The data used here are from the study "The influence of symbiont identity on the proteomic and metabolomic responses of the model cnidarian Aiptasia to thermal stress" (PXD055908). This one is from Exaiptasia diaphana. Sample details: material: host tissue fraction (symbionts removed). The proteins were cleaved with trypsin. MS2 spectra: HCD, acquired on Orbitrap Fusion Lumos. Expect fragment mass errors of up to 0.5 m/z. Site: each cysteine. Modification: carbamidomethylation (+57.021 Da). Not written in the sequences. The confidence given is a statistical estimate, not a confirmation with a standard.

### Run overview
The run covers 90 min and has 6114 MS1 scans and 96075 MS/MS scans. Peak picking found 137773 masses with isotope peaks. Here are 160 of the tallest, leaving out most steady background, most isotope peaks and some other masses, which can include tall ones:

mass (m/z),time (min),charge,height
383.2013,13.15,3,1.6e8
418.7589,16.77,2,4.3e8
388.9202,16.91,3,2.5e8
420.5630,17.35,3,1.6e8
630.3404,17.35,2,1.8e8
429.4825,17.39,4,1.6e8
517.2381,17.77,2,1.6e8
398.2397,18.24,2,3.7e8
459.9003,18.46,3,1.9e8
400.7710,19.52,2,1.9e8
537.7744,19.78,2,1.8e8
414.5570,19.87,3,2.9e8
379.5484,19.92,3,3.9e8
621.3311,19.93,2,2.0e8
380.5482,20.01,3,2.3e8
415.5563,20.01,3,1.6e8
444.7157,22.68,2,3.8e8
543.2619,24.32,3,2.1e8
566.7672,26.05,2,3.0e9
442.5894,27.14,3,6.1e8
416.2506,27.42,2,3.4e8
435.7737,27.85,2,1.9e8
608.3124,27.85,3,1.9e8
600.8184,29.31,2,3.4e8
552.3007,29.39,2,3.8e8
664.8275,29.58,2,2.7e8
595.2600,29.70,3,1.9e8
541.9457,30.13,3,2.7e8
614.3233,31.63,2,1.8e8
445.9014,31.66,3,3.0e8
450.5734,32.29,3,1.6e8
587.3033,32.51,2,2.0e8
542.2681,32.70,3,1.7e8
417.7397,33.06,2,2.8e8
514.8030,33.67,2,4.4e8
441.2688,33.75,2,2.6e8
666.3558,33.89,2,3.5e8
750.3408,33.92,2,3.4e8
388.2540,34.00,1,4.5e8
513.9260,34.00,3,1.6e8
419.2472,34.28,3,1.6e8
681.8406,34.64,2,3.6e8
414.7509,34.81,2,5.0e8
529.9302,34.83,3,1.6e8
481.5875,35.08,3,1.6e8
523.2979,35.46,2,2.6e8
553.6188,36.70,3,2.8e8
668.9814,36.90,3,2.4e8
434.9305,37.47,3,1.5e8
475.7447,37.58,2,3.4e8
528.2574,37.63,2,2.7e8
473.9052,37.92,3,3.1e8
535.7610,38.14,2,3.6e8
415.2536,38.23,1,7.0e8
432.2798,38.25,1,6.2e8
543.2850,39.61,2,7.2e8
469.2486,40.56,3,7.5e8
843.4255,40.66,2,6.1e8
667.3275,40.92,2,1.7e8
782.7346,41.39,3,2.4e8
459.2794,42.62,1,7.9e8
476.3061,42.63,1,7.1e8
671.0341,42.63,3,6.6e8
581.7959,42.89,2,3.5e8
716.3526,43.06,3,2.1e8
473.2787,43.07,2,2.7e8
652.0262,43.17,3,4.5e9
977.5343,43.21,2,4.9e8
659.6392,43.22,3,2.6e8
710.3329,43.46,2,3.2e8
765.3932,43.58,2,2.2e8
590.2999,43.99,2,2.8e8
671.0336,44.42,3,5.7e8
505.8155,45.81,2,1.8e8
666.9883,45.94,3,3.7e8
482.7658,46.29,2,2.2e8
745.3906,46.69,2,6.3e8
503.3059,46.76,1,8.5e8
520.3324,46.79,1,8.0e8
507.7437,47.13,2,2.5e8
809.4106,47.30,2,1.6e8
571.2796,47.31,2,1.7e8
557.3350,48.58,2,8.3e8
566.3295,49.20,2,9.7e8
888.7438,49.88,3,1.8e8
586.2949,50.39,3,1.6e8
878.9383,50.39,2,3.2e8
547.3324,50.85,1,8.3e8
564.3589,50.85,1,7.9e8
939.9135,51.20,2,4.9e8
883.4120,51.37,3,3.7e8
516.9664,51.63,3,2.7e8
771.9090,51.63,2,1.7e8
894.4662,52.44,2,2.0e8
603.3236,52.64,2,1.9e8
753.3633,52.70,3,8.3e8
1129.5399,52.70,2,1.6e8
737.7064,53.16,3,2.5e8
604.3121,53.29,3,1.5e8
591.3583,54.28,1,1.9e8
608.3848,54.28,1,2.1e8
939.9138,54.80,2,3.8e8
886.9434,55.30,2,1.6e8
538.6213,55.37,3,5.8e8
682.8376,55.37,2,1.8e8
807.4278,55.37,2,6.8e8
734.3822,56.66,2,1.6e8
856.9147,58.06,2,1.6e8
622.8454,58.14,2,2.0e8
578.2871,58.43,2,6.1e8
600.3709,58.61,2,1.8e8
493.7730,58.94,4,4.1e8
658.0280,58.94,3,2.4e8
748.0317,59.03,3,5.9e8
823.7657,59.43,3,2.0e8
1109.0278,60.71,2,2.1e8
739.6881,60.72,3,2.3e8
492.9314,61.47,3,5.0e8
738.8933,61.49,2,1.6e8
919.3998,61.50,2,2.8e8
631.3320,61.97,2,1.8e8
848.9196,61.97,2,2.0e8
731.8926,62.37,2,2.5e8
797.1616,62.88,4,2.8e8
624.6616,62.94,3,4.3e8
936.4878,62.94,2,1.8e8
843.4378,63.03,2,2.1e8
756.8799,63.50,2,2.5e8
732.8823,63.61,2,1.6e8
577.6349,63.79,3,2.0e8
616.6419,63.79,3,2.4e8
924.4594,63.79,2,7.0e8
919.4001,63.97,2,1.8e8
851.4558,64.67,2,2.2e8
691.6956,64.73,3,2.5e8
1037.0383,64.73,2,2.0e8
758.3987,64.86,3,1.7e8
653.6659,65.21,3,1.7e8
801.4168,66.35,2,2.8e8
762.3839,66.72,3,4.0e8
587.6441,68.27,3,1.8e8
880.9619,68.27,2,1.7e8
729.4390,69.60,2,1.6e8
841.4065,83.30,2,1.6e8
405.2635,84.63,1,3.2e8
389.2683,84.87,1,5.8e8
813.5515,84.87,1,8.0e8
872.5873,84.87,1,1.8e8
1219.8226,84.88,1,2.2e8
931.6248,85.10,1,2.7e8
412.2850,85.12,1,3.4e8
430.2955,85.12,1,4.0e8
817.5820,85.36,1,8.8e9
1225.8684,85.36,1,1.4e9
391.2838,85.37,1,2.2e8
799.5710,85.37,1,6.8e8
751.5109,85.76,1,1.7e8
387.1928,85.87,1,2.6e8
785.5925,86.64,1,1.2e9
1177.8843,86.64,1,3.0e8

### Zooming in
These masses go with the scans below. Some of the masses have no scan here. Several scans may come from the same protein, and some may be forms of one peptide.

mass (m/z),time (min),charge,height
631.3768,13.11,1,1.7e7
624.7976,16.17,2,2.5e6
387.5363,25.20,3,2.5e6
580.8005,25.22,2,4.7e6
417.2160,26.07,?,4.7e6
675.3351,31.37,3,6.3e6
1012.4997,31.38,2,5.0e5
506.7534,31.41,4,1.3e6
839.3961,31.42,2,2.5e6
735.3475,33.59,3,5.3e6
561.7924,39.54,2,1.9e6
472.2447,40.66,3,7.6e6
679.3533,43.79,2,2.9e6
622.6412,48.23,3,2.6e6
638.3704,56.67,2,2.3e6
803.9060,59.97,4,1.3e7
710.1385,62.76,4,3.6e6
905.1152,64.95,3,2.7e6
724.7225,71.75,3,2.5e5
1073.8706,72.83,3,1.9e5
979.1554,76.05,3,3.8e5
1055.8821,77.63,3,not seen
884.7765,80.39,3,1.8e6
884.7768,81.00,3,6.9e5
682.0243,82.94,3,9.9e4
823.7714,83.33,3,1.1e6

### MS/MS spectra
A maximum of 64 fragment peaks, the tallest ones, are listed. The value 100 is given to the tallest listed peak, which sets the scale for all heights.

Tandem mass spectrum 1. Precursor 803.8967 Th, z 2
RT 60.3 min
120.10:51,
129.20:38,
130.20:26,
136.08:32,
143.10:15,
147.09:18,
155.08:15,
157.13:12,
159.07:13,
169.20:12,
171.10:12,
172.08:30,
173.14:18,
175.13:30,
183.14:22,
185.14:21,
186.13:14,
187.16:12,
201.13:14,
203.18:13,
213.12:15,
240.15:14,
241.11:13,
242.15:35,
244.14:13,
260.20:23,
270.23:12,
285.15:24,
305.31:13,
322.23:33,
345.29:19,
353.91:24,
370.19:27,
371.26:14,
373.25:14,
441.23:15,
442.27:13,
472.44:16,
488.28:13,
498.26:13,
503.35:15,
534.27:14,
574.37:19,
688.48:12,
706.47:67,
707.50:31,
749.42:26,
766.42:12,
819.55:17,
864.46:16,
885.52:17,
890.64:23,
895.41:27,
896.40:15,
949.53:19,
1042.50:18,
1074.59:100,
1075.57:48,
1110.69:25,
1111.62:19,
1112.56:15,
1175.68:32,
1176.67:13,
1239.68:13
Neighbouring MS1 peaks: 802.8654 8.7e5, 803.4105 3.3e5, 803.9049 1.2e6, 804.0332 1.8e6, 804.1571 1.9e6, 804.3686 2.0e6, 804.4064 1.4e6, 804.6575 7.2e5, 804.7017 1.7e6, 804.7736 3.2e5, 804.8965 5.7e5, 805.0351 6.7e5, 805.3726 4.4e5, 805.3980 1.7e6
Labelled peaks: 1074.59 y9, 120.10 imm F, 1075.57 y9 M+1, 322.23 y2, 1175.68 y10, 175.13 y1, 172.08 b2, 749.42 y6, 285.15 b3, 864.46 y7, 155.08 b2-NH3, 534.27 y4, 1176.67 y10 M+1, 157.13 y1-H2O
Match: GNLFTPLDTNPDFR (confident, 98%)
Source protein: Isocitrate dehydrogenase [NAD] subunit, mitochondrial (A0A913YAI3)

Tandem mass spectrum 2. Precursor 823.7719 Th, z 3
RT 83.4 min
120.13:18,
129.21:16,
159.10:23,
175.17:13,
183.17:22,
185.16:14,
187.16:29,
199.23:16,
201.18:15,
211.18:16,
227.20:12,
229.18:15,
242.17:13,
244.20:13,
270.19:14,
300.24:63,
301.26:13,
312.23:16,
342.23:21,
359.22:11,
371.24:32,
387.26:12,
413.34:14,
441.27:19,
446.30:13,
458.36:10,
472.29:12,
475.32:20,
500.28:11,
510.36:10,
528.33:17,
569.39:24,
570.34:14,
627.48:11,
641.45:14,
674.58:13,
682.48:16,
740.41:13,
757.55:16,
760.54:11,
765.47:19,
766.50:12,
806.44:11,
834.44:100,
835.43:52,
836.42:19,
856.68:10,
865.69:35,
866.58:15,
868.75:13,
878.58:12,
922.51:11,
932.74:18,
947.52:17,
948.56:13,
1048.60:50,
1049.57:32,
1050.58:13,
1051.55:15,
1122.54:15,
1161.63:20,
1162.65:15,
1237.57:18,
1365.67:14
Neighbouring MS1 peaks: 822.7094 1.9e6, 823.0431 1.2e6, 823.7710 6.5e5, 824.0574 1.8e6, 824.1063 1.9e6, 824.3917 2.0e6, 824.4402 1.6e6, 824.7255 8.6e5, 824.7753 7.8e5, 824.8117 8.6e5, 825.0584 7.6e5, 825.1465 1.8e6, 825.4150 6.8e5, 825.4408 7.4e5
Labelled peaks: 834.44 y6, 300.24 b3, 835.43 y6 M+1, 1048.60 y8, 865.69 y14^2, 1049.57 y8 M+1, 187.16 b2, 159.10 a2, 1161.63 y9, 475.32 y3, 120.13 imm F, 528.33 b5, 947.52 y7, 312.23 y2, 1051.55 b10, 1162.65 y9 M+1, 641.45 b6, 413.34 b4, 740.41 b7, 948.56 y7 M+1, 175.17 y1, 500.28 a5, 760.54 y12^2, 856.68 y14-H2O^2, 510.36 b5-H2O
Match: ADLLDLVPITEQITIPFDYHR (confident, 99%)
Source protein: K Homology domain-containing protein (A0A913Y9S7)

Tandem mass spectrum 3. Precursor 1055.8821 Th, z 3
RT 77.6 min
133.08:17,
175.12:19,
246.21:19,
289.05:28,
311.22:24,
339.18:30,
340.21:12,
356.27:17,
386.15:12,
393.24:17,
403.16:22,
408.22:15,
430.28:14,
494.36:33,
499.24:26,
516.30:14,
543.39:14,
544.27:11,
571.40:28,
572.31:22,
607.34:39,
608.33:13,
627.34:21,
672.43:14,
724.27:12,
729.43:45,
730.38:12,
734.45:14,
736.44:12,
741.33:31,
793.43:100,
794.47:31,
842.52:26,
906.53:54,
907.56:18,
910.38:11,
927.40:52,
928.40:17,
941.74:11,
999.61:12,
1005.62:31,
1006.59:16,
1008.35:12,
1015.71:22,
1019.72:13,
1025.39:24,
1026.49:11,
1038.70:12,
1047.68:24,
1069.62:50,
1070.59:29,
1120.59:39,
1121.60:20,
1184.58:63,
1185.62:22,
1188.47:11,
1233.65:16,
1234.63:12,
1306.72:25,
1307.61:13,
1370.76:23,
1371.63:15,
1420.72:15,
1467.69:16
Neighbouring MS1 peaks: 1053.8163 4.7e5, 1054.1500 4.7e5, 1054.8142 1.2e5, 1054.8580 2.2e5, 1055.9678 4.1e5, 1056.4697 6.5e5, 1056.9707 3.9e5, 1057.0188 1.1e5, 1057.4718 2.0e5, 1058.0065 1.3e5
Labelled peaks: 1184.58 b11, 1370.76 y12 or b13, 1185.62 b11 M+1, 175.12 y1, 1467.69 y13, 1233.65 y11, 430.28 b4, 672.43 b6, 734.45 y13^2, 1019.72 y19^2, 1234.63 y11 M+1, 941.74 y17^2
Match: STIQEILQLTGVSVEVPHPDSDSETITLR picked at isotope +1 (leaning, 75%)
Source protein: K Homology domain-containing protein (A0A913Y9S7), if the peptide is right

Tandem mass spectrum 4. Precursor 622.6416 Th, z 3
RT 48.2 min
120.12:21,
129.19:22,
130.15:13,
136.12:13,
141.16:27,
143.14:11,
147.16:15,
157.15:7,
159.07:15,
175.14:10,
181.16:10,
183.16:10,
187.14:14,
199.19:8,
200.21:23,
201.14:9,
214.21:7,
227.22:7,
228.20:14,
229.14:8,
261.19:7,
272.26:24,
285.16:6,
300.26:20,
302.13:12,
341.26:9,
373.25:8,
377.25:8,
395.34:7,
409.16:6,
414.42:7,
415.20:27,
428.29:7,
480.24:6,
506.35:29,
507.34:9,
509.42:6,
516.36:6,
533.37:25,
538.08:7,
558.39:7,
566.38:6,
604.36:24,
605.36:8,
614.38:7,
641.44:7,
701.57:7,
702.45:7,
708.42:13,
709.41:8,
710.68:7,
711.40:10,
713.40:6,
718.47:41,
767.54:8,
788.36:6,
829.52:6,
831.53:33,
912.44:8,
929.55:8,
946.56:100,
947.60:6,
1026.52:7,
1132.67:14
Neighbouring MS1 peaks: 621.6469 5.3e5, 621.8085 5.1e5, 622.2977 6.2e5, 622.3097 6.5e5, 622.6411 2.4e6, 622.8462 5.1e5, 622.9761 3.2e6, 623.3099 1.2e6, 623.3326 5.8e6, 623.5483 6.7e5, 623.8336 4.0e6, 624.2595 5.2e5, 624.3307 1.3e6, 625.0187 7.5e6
Labelled peaks: nothing assigned
Match: none found

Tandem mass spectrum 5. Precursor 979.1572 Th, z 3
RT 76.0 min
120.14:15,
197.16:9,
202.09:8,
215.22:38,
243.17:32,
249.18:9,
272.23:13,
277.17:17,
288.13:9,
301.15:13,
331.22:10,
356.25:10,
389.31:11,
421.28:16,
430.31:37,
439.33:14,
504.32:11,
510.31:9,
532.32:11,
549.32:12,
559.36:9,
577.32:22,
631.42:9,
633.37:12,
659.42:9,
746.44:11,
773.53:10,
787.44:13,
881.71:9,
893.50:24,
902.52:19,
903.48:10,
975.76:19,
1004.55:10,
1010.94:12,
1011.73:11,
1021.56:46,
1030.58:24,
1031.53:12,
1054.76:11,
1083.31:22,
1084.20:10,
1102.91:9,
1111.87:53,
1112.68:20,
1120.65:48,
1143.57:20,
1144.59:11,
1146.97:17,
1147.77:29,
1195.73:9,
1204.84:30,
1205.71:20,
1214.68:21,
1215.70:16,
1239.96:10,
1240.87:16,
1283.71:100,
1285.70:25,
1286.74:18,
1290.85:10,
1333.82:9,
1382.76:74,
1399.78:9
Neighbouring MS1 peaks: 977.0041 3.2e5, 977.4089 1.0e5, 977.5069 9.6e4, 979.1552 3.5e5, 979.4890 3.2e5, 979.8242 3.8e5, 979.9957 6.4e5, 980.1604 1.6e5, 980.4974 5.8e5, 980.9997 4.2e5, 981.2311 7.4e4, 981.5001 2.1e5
Labelled peaks: 1111.87 y22^2, 215.22 a2, 430.31 y4, 243.17 b2, 1204.84 y24^2, 1285.70 y12, 1030.58 y9, 1083.31 y21^2, 1214.68 y11, 1143.57 y10, 902.52 y8, 975.76 y18^2, 1286.74 y12 M+1, 1146.97 y23^2, 1215.70 y11 M+1, 120.14 imm F, 439.33 b4-H2O, 272.23 y2, 787.44 y7, 1031.53 y9 M+1, 1010.94 y19^2, 1144.59 y10 M+1, 1054.76 y20^2, 356.25 b3, 903.48 y8 M+1, 1290.85 y26^2, 773.53 y14^2, 510.31 b5-H2O, 881.71 y16^2
Match: EILTADAGGSASTTDFLAALKDELDASPR (confident, 99%)
Source protein: Isocitrate dehydrogenase [NAD] subunit, mitochondrial (A0A913YAI3)

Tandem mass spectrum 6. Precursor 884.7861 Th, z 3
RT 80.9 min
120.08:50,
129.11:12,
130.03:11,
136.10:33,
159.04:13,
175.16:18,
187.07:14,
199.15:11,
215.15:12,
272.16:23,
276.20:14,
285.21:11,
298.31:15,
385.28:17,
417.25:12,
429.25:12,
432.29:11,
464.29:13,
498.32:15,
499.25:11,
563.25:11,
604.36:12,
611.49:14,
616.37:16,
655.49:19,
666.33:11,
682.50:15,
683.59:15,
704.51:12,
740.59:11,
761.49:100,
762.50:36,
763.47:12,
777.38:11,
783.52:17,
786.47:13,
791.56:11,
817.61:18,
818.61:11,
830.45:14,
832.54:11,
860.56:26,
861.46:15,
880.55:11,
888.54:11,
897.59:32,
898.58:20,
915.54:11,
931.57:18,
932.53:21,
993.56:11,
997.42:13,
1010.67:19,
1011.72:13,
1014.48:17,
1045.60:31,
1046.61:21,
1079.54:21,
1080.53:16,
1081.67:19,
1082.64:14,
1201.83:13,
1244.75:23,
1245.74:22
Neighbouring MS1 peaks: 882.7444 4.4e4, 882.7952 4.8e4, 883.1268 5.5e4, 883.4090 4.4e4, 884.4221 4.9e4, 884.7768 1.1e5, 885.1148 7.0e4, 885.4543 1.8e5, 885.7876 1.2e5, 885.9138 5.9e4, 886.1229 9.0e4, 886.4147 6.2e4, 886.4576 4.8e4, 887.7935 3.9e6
Labelled peaks: 136.10 imm Y, 897.59 y8, 1244.75 y11, 272.16 y2, 1245.74 y11 M+1, 898.58 y8 M+1, 655.49 b13^2, 1010.67 y9, 1081.67 y10, 175.16 y1, 783.52 y7, 385.28 y3, 682.50 y6, 498.32 y4, 611.49 y5, 1082.64 y10 M+1, 786.47 b15^2, 1011.72 y9 M+1, 777.38 b8 or b15-H2O^2, 880.55 y8-NH3
Match: AASSSEEDSIM(ox)NAVYALNTAILLPR (fairly confident, 90%)
Source protein: Dolichyl-diphosphooligosaccharide--protein glycosyltransferase subunit 2 (A0A913YHZ6)

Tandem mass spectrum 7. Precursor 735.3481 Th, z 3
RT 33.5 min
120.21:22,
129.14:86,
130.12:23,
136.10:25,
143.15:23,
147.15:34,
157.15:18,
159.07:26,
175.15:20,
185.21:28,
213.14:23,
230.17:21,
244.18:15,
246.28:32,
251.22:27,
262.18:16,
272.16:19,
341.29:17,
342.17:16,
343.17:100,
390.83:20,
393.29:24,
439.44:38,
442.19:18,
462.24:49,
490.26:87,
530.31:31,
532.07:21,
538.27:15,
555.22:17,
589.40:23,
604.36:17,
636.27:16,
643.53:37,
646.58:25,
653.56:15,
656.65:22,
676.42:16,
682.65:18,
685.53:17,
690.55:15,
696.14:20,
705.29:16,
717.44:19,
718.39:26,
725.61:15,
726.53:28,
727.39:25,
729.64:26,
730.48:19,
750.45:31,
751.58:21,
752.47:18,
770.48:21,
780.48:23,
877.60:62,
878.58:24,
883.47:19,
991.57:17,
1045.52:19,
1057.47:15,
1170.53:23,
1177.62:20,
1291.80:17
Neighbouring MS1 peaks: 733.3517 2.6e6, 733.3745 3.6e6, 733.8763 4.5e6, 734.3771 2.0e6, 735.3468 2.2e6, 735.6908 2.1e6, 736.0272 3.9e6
Labelled peaks: 490.26 b9-H2O^2, 129.14 y1-H2O, 877.60 y15^2, 147.15 y1, 530.31 b5-H2O, 750.45 y6, 251.22 b2, 729.64 parent-H2O^3, 136.10 imm Y, 604.36 y10^2, 262.18 y2, 636.27 y5-NH3, 244.18 y2-H2O, 538.27 y4, 653.56 y5
Match: LHISPSNM(ox)TNQNTPDYLDK (confident, 99%)
Source protein: histone deacetylase (A0A913X9C4)

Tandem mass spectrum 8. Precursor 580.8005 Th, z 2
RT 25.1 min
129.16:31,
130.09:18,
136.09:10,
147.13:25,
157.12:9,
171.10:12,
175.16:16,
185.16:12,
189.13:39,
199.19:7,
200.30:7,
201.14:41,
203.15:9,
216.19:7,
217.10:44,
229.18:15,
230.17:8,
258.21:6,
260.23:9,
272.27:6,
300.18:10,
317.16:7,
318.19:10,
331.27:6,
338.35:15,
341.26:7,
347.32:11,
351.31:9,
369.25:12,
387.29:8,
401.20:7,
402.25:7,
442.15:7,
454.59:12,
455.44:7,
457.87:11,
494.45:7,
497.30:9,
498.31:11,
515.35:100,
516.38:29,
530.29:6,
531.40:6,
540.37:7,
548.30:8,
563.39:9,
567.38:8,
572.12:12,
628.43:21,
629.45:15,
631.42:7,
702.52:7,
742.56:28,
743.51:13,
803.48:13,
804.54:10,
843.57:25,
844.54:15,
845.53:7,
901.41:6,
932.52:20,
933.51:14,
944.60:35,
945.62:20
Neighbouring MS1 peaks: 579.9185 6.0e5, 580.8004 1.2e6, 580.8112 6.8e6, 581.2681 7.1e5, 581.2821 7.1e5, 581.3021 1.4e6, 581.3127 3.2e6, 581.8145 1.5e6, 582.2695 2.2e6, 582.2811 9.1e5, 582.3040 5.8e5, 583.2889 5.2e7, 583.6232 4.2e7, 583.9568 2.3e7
Labelled peaks: 201.14 a2, 129.16 y1-H2O, 147.13 y1, 932.52 y8, 229.18 b2, 933.51 y8 M+1, 803.48 y7, 572.12 parent-H2O^2, 136.09 imm Y, 260.23 y2, 494.45 y4, 402.25 y7^2, 702.52 y6, 631.42 y5, 530.29 b5, 331.27 y3, 901.41 b8
Match: DLETAHYAIK (confident, 99%)
Source protein: Dolichyl-diphosphooligosaccharide--protein glycosyltransferase subunit 2 (A0A913YHZ6)

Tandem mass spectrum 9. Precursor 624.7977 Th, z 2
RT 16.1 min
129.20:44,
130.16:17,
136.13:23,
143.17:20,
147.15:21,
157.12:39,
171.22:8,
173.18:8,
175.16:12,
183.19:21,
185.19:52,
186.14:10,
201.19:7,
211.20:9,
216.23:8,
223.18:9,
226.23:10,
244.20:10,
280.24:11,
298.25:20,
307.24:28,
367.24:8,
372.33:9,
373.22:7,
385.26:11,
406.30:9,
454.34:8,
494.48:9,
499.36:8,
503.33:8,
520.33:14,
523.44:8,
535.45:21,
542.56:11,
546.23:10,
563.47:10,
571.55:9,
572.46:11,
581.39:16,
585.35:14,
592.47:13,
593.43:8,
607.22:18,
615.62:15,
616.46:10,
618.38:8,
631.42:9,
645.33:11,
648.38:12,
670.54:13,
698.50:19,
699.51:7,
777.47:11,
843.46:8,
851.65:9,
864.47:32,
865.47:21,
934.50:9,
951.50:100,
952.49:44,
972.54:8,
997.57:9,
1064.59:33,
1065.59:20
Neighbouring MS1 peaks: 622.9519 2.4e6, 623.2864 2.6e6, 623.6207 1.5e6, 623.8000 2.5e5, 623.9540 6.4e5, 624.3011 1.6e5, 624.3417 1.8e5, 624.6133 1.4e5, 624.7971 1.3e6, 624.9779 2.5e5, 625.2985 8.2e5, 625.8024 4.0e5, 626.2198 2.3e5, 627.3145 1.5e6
Labelled peaks: 951.50 y8, 185.19 b2, 952.49 y8 M+1, 129.20 y1-H2O, 157.12 a2, 1064.59 y9, 864.47 y7, 307.24 y2, 147.15 y1, 865.47 y7 M+1, 298.25 b3, 1065.59 y9 M+1, 581.39 y10^2, 520.33 y4, 648.38 y5, 385.26 b4, 280.24 b3-H2O, 777.47 y6, 406.30 y3, 934.50 y8-NH3, 454.34 b5-H2O, 367.24 b4-H2O, 843.46 b8, 503.33 y4-NH3
Match: SPISSEQNVCK (confident, 99%)
Source protein: Dolichyl-diphosphooligosaccharide--protein glycosyltransferase subunit 2 (A0A913YHZ6)

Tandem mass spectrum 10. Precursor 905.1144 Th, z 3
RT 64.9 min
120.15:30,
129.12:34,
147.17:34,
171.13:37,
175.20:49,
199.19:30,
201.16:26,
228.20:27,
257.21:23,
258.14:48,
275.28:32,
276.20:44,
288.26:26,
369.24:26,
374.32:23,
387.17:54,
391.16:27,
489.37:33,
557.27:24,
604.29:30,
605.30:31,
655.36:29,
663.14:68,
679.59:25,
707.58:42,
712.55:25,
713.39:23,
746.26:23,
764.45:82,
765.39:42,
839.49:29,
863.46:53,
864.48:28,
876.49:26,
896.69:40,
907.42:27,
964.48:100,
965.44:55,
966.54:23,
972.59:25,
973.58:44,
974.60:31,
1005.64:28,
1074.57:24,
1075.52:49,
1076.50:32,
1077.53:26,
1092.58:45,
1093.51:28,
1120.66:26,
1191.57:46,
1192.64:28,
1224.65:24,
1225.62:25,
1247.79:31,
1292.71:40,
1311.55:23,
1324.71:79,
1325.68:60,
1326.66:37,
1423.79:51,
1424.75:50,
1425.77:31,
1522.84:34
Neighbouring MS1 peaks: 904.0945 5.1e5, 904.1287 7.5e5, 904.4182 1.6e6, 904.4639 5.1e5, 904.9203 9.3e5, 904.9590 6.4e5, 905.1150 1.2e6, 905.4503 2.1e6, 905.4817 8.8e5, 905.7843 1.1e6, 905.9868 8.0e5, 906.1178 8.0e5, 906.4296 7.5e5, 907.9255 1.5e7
Labelled peaks: 964.48 y8, 764.45 y6, 1324.71 b13, 663.14 b13^2, 1325.68 b13 M+1, 965.44 y8 M+1, 387.17 b4, 863.46 y7, 1423.79 b14, 1424.75 b14 M+1, 258.14 a3, 1191.57 y10, 1092.58 y9, 765.39 y6 M+1, 171.13 b2, 147.17 y1, 129.12 y1-H2O, 1522.84 b15, 489.37 y4, 275.28 y2, 605.30 b12^2, 604.29 y5, 839.49 b9-NH3, 1093.51 y9 M+1, 864.48 y7 M+1, 1192.64 y10 M+1, 369.24 b4-H2O, 712.55 b14^2, 557.27 b6, 1074.57 y9-H2O, 374.32 y3, 257.21 y2-H2O
Match: VADTVALVSHESDVVVQTVCDDVQK (confident, 99%)
Source protein: Torsin-1A-interacting protein 1/2 AAA+ activator domain-containing protein (A0A913X9E6)

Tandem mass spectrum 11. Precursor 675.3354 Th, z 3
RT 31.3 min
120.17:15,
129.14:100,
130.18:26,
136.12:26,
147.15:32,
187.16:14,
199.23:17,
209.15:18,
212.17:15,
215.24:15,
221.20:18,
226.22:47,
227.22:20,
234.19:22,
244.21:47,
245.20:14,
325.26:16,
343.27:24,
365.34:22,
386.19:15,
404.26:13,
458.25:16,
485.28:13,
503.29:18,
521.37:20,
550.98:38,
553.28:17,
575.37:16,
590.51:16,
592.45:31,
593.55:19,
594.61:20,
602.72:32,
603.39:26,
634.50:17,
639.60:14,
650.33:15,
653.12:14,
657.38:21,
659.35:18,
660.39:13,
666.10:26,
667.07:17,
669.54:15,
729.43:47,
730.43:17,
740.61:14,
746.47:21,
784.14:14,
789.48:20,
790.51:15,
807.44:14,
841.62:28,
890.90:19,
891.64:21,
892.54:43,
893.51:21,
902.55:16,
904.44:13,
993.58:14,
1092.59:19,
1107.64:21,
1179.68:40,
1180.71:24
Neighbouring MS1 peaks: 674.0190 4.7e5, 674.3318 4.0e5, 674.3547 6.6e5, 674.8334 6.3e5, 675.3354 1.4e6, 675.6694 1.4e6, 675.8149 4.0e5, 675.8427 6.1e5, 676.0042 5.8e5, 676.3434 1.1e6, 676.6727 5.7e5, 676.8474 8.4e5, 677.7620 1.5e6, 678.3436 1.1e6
Labelled peaks: 129.14 y1-H2O, 729.43 y7, 226.22 b2-H2O, 244.21 b2, 892.54 y8, 1179.68 y11, 147.15 y1, 592.45 y6, 841.62 y16^2, 136.12 imm Y, 343.27 b3, 1180.71 y11 M+1, 234.19 y2, 746.47 b7, 893.51 y8 M+1, 521.37 y5, 1092.59 y10, 890.90 y17^2, 659.35 b6, 503.29 y9^2 or y5-H2O, 730.43 y7 M+1, 575.37 y6-NH3, 325.26 b3-H2O, 590.51 y11^2, 669.54 parent-H2O^3, 784.14 y15^2, 740.61 y14^2
Match: DKVDSNSVSSIYHASSISK (confident, 99%)
Source protein: Dolichyl-diphosphooligosaccharide--protein glycosyltransferase subunit 2 (A0A913YHZ6)

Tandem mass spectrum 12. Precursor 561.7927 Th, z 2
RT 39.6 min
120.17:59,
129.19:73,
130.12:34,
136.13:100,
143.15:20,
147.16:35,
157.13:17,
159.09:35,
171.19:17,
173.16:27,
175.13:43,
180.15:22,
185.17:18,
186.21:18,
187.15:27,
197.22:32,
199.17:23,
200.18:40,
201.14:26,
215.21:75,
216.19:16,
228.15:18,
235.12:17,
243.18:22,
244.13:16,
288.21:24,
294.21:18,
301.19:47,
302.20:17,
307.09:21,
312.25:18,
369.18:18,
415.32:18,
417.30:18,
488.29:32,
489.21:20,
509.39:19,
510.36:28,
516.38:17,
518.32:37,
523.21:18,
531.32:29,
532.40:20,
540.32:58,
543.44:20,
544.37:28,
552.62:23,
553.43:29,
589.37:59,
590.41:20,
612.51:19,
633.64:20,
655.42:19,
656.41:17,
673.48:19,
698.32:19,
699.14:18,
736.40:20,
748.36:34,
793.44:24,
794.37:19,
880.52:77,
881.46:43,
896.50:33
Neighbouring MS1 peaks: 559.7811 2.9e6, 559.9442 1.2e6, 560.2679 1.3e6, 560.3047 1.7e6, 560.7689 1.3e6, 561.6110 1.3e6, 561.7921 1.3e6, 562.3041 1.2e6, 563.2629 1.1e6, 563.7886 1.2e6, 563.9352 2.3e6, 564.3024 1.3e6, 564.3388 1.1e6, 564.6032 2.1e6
Labelled peaks: 880.52 y8, 215.21 a2, 120.17 imm F, 589.37 y5, 175.13 y1, 881.46 y8 M+1, 488.29 y4, 793.44 y7, 288.21 y2, 243.18 b2, 590.41 y5 M+1, 736.40 y6, 417.30 y3, 312.25 b3-H2O, 369.18 b4-H2O, 157.13 y1-H2O
Match: EISGFTAEIR (confident, 99%)
Source protein: K Homology domain-containing protein (A0A913Y9S7)

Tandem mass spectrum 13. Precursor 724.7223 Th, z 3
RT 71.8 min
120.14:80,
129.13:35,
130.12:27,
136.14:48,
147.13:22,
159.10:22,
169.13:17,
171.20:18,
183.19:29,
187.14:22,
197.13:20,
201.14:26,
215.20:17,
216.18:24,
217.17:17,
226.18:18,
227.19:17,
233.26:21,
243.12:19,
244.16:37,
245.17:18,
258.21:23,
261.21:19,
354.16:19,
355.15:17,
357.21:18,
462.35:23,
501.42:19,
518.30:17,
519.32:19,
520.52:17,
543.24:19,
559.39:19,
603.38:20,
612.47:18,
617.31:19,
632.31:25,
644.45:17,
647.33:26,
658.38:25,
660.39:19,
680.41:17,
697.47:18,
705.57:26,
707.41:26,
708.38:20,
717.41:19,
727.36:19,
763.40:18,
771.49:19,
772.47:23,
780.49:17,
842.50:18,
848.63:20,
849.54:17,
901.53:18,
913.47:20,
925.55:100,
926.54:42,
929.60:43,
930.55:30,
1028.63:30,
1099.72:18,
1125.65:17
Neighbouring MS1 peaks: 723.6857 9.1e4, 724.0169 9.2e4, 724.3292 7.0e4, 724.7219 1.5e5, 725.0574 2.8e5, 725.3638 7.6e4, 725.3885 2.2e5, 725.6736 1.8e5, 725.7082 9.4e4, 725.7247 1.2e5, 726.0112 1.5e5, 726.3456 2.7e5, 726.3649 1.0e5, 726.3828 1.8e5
Labelled peaks: 120.14 imm F, 136.14 imm Y, 929.60 y9, 129.13 y1-H2O, 930.55 y9 M+1, 1028.63 y10, 705.57 y13^2, 658.38 y6, 258.21 y2-NH3, 147.13 y1, 187.14 b2, 159.10 a2, 559.39 y5, 771.49 y7, 842.50 y8, 763.40 b8, 1099.72 y11
Match: EGTSTSTVFYAVSALVNLGKK (confident, 99%)
Source protein: Dolichyl-diphosphooligosaccharide--protein glycosyltransferase subunit 2 (A0A913YHZ6)

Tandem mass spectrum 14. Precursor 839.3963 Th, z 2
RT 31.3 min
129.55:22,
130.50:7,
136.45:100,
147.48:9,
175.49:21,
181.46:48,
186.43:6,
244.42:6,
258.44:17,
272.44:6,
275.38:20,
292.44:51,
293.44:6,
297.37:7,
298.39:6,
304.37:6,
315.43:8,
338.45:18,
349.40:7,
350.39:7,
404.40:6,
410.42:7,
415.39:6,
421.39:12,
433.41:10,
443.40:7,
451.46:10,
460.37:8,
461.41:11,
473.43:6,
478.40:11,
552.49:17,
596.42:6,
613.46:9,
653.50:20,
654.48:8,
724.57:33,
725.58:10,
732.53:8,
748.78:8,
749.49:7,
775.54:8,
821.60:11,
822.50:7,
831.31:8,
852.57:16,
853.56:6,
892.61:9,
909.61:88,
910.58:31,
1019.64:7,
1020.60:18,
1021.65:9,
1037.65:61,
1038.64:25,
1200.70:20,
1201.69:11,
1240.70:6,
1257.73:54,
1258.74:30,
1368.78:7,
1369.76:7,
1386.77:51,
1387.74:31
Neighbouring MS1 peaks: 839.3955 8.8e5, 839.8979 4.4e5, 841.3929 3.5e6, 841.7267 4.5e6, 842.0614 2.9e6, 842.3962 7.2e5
Labelled peaks: 909.61 y8, 1037.65 y9, 1257.73 y11, 292.44 b2, 1386.77 y12, 724.57 y6, 910.58 y8 M+1, 1387.74 y12 M+1, 1258.74 y11 M+1, 1038.64 y9 M+1, 1200.70 y10, 275.38 b2-NH3, 653.50 y5, 1020.60 y9-NH3, 338.45 y2, 552.49 y4, 852.57 y7, 421.39 b3, 478.40 b4, 1201.69 y10 M+1, 461.41 b4-NH3, 433.41 y3-H2O, 451.46 y3, 725.58 y6 M+1, 613.46 a5, 892.61 y8-NH3, 1021.65 y9-NH3 M+1, 460.37 b4-H2O, 654.48 y5 M+1, 1369.76 y12-NH3, 1368.78 y12-H2O, 1019.64 y9-H2O, 404.40 b3-NH3, 853.56 y7 M+1, 1240.70 y11-NH3
Match: YQEGYQGQATTIYR (confident, 99%)
Source protein: Short-chain collagen C4 (A0A913YTJ9)

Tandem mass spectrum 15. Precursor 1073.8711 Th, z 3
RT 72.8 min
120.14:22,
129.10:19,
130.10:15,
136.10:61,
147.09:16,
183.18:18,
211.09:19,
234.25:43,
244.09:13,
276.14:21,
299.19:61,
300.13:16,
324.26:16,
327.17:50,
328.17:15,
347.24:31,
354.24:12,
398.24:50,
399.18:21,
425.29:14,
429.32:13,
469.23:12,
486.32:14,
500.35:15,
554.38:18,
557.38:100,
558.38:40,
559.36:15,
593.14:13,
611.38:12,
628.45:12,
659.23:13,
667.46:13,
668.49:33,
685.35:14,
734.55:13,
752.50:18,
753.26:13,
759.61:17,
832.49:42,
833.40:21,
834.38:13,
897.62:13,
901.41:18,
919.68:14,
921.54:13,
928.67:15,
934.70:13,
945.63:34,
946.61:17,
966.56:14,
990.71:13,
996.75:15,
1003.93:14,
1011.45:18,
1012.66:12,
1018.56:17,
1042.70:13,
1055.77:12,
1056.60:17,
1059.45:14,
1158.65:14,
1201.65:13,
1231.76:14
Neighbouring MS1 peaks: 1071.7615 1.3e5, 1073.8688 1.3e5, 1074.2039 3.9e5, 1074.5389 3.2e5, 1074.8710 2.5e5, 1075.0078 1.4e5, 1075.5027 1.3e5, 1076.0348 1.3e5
Labelled peaks: 557.38 y5, 136.10 imm Y, 299.19 a2, 398.24 b3, 327.17 b2, 234.25 y2, 832.49 y7, 558.38 y5 M+1, 945.63 y8, 347.24 y3, 120.14 imm F, 833.40 y7 M+1, 129.10 y1-H2O, 1056.60 y9-NH3, 946.61 y8 M+1, 147.09 y1, 928.67 b16^2 or y8-NH3, 685.35 y6, 919.68 b16-H2O^2, 1231.76 y21^2, 667.46 y6-H2O, 1201.65 y10, 469.23 a4, 611.38 b5
Match: YYAVNFPLRDGIEDDSYQQIFQPIISK (confident, 99%)
Source protein: histone deacetylase (A0A913X9C4)

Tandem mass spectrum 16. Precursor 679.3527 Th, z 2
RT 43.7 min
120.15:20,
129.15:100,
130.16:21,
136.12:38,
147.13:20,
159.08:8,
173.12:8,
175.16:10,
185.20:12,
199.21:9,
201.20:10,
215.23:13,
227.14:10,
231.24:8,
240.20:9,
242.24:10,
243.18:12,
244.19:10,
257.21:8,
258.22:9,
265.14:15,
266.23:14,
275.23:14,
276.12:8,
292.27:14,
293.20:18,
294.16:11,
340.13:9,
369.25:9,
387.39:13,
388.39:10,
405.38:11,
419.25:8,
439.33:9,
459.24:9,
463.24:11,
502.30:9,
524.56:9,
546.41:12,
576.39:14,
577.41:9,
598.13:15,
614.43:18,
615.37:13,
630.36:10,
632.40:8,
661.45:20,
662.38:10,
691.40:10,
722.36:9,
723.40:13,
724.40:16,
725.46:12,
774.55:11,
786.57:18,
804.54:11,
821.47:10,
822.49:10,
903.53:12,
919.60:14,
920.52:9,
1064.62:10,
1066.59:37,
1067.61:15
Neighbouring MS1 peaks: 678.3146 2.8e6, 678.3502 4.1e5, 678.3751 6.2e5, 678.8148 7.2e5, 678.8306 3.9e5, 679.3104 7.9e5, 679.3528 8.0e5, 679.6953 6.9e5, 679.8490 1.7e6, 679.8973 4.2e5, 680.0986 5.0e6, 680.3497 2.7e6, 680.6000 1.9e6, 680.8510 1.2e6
Labelled peaks: 129.15 y1-H2O, 1066.59 y10, 120.15 imm F, 147.13 y1, 1067.61 y10 M+1, 576.39 y6, 292.27 b2, 919.60 y9, 275.23 b2-NH3, 463.24 y5, 804.54 y8, 691.40 y7, 920.52 y9 M+1, 439.33 b3
Match: YKFDLDLGATSK (confident, 99%)
Source protein: Dolichyl-diphosphooligosaccharide--protein glycosyltransferase subunit 2 (A0A913YHZ6)

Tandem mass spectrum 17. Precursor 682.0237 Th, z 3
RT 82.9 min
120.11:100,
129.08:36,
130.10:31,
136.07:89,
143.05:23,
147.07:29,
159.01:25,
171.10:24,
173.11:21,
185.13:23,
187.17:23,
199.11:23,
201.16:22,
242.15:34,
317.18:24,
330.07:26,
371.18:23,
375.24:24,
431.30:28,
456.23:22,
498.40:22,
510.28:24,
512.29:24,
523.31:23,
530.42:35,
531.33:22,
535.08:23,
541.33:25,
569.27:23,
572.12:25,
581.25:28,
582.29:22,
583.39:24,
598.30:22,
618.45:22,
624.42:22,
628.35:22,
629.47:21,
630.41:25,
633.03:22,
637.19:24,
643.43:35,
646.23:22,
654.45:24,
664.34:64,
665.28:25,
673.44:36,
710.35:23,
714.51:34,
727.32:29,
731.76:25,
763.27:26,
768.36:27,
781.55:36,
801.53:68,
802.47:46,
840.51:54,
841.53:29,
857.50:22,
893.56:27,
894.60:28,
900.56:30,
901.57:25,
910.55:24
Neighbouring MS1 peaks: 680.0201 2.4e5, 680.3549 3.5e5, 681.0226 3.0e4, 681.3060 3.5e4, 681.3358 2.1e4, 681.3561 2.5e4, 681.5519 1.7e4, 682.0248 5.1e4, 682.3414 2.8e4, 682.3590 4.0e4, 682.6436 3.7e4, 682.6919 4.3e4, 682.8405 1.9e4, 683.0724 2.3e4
Relative to scan 13, this peptide measures about 128.10 Da lighter. Shared peaks include scan 13's y1. Shifted by that mass: scan 13's y5 to 431.30 (y4 here), y6 to 530.42 (y5 here), y7 to 643.43 (y6 here), y8 to 714.51 (y7 here), y9 to 801.53 (y8 here).
Labelled peaks: 120.11 imm F, 136.07 imm Y, 801.53 y8, 664.34 b7, 129.08 y1-H2O, 530.42 y5, 643.43 y6, 714.51 y7, 900.56 y9, 147.07 y1, 431.30 y4, 665.28 b7 M+1, 317.18 y3, 375.24 b4, 910.55 b9, 187.17 b2 or y2-NH3
Match: EGTSTSTVFYAVSALVNLGK (confident, 99%)
Source protein: Dolichyl-diphosphooligosaccharide--protein glycosyltransferase subunit 2 (A0A913YHZ6)

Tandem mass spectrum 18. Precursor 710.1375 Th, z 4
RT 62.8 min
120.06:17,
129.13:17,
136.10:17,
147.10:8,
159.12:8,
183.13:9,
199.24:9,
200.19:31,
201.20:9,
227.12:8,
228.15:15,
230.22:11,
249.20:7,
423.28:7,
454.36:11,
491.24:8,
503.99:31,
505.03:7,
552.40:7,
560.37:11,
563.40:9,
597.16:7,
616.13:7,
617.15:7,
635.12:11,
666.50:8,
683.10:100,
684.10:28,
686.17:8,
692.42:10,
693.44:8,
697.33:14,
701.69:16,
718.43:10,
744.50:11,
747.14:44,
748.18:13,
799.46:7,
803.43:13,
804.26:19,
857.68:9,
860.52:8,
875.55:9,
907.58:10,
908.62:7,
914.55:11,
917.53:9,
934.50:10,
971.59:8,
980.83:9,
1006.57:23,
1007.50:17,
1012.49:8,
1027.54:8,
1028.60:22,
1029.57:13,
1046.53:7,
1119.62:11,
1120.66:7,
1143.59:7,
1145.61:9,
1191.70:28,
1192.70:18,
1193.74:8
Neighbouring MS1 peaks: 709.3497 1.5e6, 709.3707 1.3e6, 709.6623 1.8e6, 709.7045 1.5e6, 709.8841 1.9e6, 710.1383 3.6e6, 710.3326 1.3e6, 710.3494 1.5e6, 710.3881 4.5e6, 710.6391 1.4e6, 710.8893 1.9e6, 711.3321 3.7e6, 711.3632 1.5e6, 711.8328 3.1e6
Labelled peaks: 683.10 y13^2, 747.14 y15^2, 200.19 y2-H2O, 503.99 b9^2, 1006.57 b9, 804.26 y7, 1007.50 b9 M+1, 129.13 y1-H2O, 697.33 b6, 803.43 y16^2, 560.37 b10^2, 1119.62 b10, 454.36 b4 or b8^2, 907.58 b8 or y18-H2O^2, 718.43 y14^2, 875.55 y8, 491.24 y4, 147.10 y1, 1012.49 y9, 617.15 b11^2, 1120.66 b10 M+1
Match: NKNPDQPLVILLGAPPSAHAVVDCLAK (confident, 99%)
Source protein: Torsin-1A-interacting protein 1/2 AAA+ activator domain-containing protein (A0A913X9E6)

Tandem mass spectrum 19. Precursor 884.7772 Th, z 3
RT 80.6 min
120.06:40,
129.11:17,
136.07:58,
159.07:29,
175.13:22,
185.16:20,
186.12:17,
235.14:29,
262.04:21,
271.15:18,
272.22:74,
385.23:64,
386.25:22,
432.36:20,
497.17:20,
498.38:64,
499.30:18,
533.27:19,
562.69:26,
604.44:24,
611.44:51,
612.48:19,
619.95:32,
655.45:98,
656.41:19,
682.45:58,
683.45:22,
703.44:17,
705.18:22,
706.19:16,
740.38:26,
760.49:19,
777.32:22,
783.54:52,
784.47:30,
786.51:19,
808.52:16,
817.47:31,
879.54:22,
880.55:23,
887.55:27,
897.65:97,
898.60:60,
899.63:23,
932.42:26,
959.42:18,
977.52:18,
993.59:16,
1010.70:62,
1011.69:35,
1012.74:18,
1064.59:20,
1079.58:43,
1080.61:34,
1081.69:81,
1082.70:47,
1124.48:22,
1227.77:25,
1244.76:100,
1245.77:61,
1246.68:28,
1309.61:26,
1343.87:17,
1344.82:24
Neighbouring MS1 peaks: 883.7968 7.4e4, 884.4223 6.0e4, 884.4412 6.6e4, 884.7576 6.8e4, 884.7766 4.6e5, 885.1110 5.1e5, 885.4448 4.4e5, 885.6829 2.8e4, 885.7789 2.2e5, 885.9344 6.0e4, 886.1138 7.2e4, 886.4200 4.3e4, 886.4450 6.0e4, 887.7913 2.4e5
Same precursor as scan 6 and at about the same time. The peaks in common include that scan's y4, y5, y6, y7, y8, y9, y10 and y11.
Labelled peaks: 1244.76 y11, 655.45 b13^2, 897.65 y8, 1081.69 y10, 272.22 y2, 498.38 y4, 385.23 y3, 1010.70 y9, 1245.77 y11 M+1, 898.60 y8 M+1, 682.45 y6, 136.07 imm Y, 783.54 y7, 611.44 y5, 1082.70 y10 M+1, 1011.69 y9 M+1, 619.95 b12^2, 784.47 y7 M+1, 159.07 b4^2, 1309.61 b13, 1227.77 y11-NH3, 880.55 y8-NH3, 777.32 b8, 1124.48 b11, 879.54 y8-H2O, 386.25 y3 M+1, 705.18 b14^2, 175.13 y1, 683.45 y6 M+1, 1064.59 y10-NH3, 786.51 b15^2, 612.48 y5 M+1, 533.27 b6, 959.42 b10-H2O, 977.52 b10, 499.30 y4 M+1, 1343.87 y12, 993.59 y9-NH3
Match: AASSSEEDSIM(ox)NAVYALNTAILLPR (confident, 99%)
Source protein: Dolichyl-diphosphooligosaccharide--protein glycosyltransferase subunit 2 (A0A913YHZ6)

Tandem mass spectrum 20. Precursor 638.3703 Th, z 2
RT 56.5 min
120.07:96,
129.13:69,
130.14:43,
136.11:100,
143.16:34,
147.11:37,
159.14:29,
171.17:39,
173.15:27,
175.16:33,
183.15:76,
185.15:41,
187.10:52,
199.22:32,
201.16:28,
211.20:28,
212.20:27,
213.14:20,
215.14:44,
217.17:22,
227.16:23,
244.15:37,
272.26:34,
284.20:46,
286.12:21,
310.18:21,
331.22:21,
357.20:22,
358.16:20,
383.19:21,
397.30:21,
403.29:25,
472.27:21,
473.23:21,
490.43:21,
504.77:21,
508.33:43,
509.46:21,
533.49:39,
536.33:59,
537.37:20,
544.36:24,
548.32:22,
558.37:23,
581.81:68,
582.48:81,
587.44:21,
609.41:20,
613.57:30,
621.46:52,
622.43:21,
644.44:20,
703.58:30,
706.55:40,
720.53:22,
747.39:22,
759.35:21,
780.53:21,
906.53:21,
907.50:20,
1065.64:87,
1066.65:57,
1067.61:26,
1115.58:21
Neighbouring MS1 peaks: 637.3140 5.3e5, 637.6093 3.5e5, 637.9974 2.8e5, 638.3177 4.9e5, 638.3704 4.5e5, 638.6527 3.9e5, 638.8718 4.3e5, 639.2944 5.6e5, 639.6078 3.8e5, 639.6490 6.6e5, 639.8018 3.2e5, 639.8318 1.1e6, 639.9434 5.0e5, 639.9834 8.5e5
Labelled peaks: 136.11 imm Y, 120.07 imm F, 1065.64 y9, 183.15 a2, 129.13 y1-H2O, 581.81 y10^2, 1066.65 y9 M+1, 706.55 b7, 533.49 y9^2, 147.11 y1, 211.20 b2, 780.53 y6, 310.18 y2
Match: LPPTSPLLFYK (confident, 99%)
Source protein: Torsin-1A-interacting protein 1/2 AAA+ activator domain-containing protein (A0A913X9E6)

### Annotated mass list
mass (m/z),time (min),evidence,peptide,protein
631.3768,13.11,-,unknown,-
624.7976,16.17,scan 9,SPISSEQNVCK,Dolichyl-diphosphooligosaccharide--protein glycosyltransferase subunit 2 (A0A913YHZ6)
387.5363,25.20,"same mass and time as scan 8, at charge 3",DLETAHYAIK,Dolichyl-diphosphooligosaccharide--protein glycosyltransferase subunit 2 (A0A913YHZ6)
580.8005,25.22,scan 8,DLETAHYAIK,Dolichyl-diphosphooligosaccharide--protein glycosyltransferase subunit 2 (A0A913YHZ6)
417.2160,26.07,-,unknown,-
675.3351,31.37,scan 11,DKVDSNSVSSIYHASSISK,Dolichyl-diphosphooligosaccharide--protein glycosyltransferase subunit 2 (A0A913YHZ6)
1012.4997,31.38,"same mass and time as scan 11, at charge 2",DKVDSNSVSSIYHASSISK,Dolichyl-diphosphooligosaccharide--protein glycosyltransferase subunit 2 (A0A913YHZ6)
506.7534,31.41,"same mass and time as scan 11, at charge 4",DKVDSNSVSSIYHASSISK,Dolichyl-diphosphooligosaccharide--protein glycosyltransferase subunit 2 (A0A913YHZ6)
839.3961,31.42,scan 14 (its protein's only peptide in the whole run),YQEGYQGQATTIYR,Short-chain collagen C4 (A0A913YTJ9) (rests on one peptide)
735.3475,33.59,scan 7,LHISPSNM(ox)TNQNTPDYLDK,histone deacetylase (A0A913X9C4)
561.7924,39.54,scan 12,EISGFTAEIR,K Homology domain-containing protein (A0A913Y9S7)
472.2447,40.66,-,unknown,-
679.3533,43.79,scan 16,YKFDLDLGATSK,Dolichyl-diphosphooligosaccharide--protein glycosyltransferase subunit 2 (A0A913YHZ6)
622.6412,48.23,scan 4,unknown,-
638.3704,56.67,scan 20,LPPTSPLLFYK,Torsin-1A-interacting protein 1/2 AAA+ activator domain-containing protein (A0A913X9E6)
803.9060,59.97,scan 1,GNLFTPLDTNPDFR,"Isocitrate dehydrogenase [NAD] subunit, mitochondrial (A0A913YAI3)"
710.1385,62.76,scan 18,NKNPDQPLVILLGAPPSAHAVVDCLAK,Torsin-1A-interacting protein 1/2 AAA+ activator domain-containing protein (A0A913X9E6)
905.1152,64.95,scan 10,VADTVALVSHESDVVVQTVCDDVQK,Torsin-1A-interacting protein 1/2 AAA+ activator domain-containing protein (A0A913X9E6)
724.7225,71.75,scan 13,EGTSTSTVFYAVSALVNLGKK,Dolichyl-diphosphooligosaccharide--protein glycosyltransferase subunit 2 (A0A913YHZ6)
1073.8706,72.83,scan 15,YYAVNFPLRDGIEDDSYQQIFQPIISK,histone deacetylase (A0A913X9C4)
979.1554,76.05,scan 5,EILTADAGGSASTTDFLAALKDELDASPR,"Isocitrate dehydrogenase [NAD] subunit, mitochondrial (A0A913YAI3)"
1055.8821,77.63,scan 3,STIQEILQLTGVSVEVPHPDSDSETITLR picked at isotope +1 (uncertain),"K Homology domain-containing protein (A0A913Y9S7), if the peptide is right"
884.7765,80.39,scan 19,AASSSEEDSIM(ox)NAVYALNTAILLPR,Dolichyl-diphosphooligosaccharide--protein glycosyltransferase subunit 2 (A0A913YHZ6)
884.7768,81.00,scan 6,AASSSEEDSIM(ox)NAVYALNTAILLPR,Dolichyl-diphosphooligosaccharide--protein glycosyltransferase subunit 2 (A0A913YHZ6)
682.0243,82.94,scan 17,EGTSTSTVFYAVSALVNLGK,Dolichyl-diphosphooligosaccharide--protein glycosyltransferase subunit 2 (A0A913YHZ6)
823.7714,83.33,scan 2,ADLLDLVPITEQITIPFDYHR,K Homology domain-containing protein (A0A913Y9S7)

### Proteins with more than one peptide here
- Scans 1 and 5: 2 peptides of Isocitrate dehydrogenase [NAD] subunit, mitochondrial (A0A913YAI3). These scans cover residues 114-127 and 357-385 of its 390 residues.
- Scans 2 and 12: 2 peptides of K Homology domain-containing protein (A0A913Y9S7). These scans cover residues 736-745 and 967-987 of its 1298 residues. Scan 3 may belong here too.
- Scans 6, 8, 9, 11, 13, 16, 17 and 19: 7 peptides of Dolichyl-diphosphooligosaccharide--protein glycosyltransferase subunit 2 (A0A913YHZ6). These scans cover residues 47-56, 63-73, 77-95, 117-137, 149-173 and 480-491 of its 652 residues.
- Scans 7 and 15: 2 peptides of histone deacetylase (A0A913X9C4). These scans cover residues 222-248 and 344-362 of its 606 residues.
- Scans 10, 18 and 20: 3 peptides of Torsin-1A-interacting protein 1/2 AAA+ activator domain-containing protein (A0A913X9E6). These scans cover residues 283-309, 365-375 and 438-462 of its 462 residues.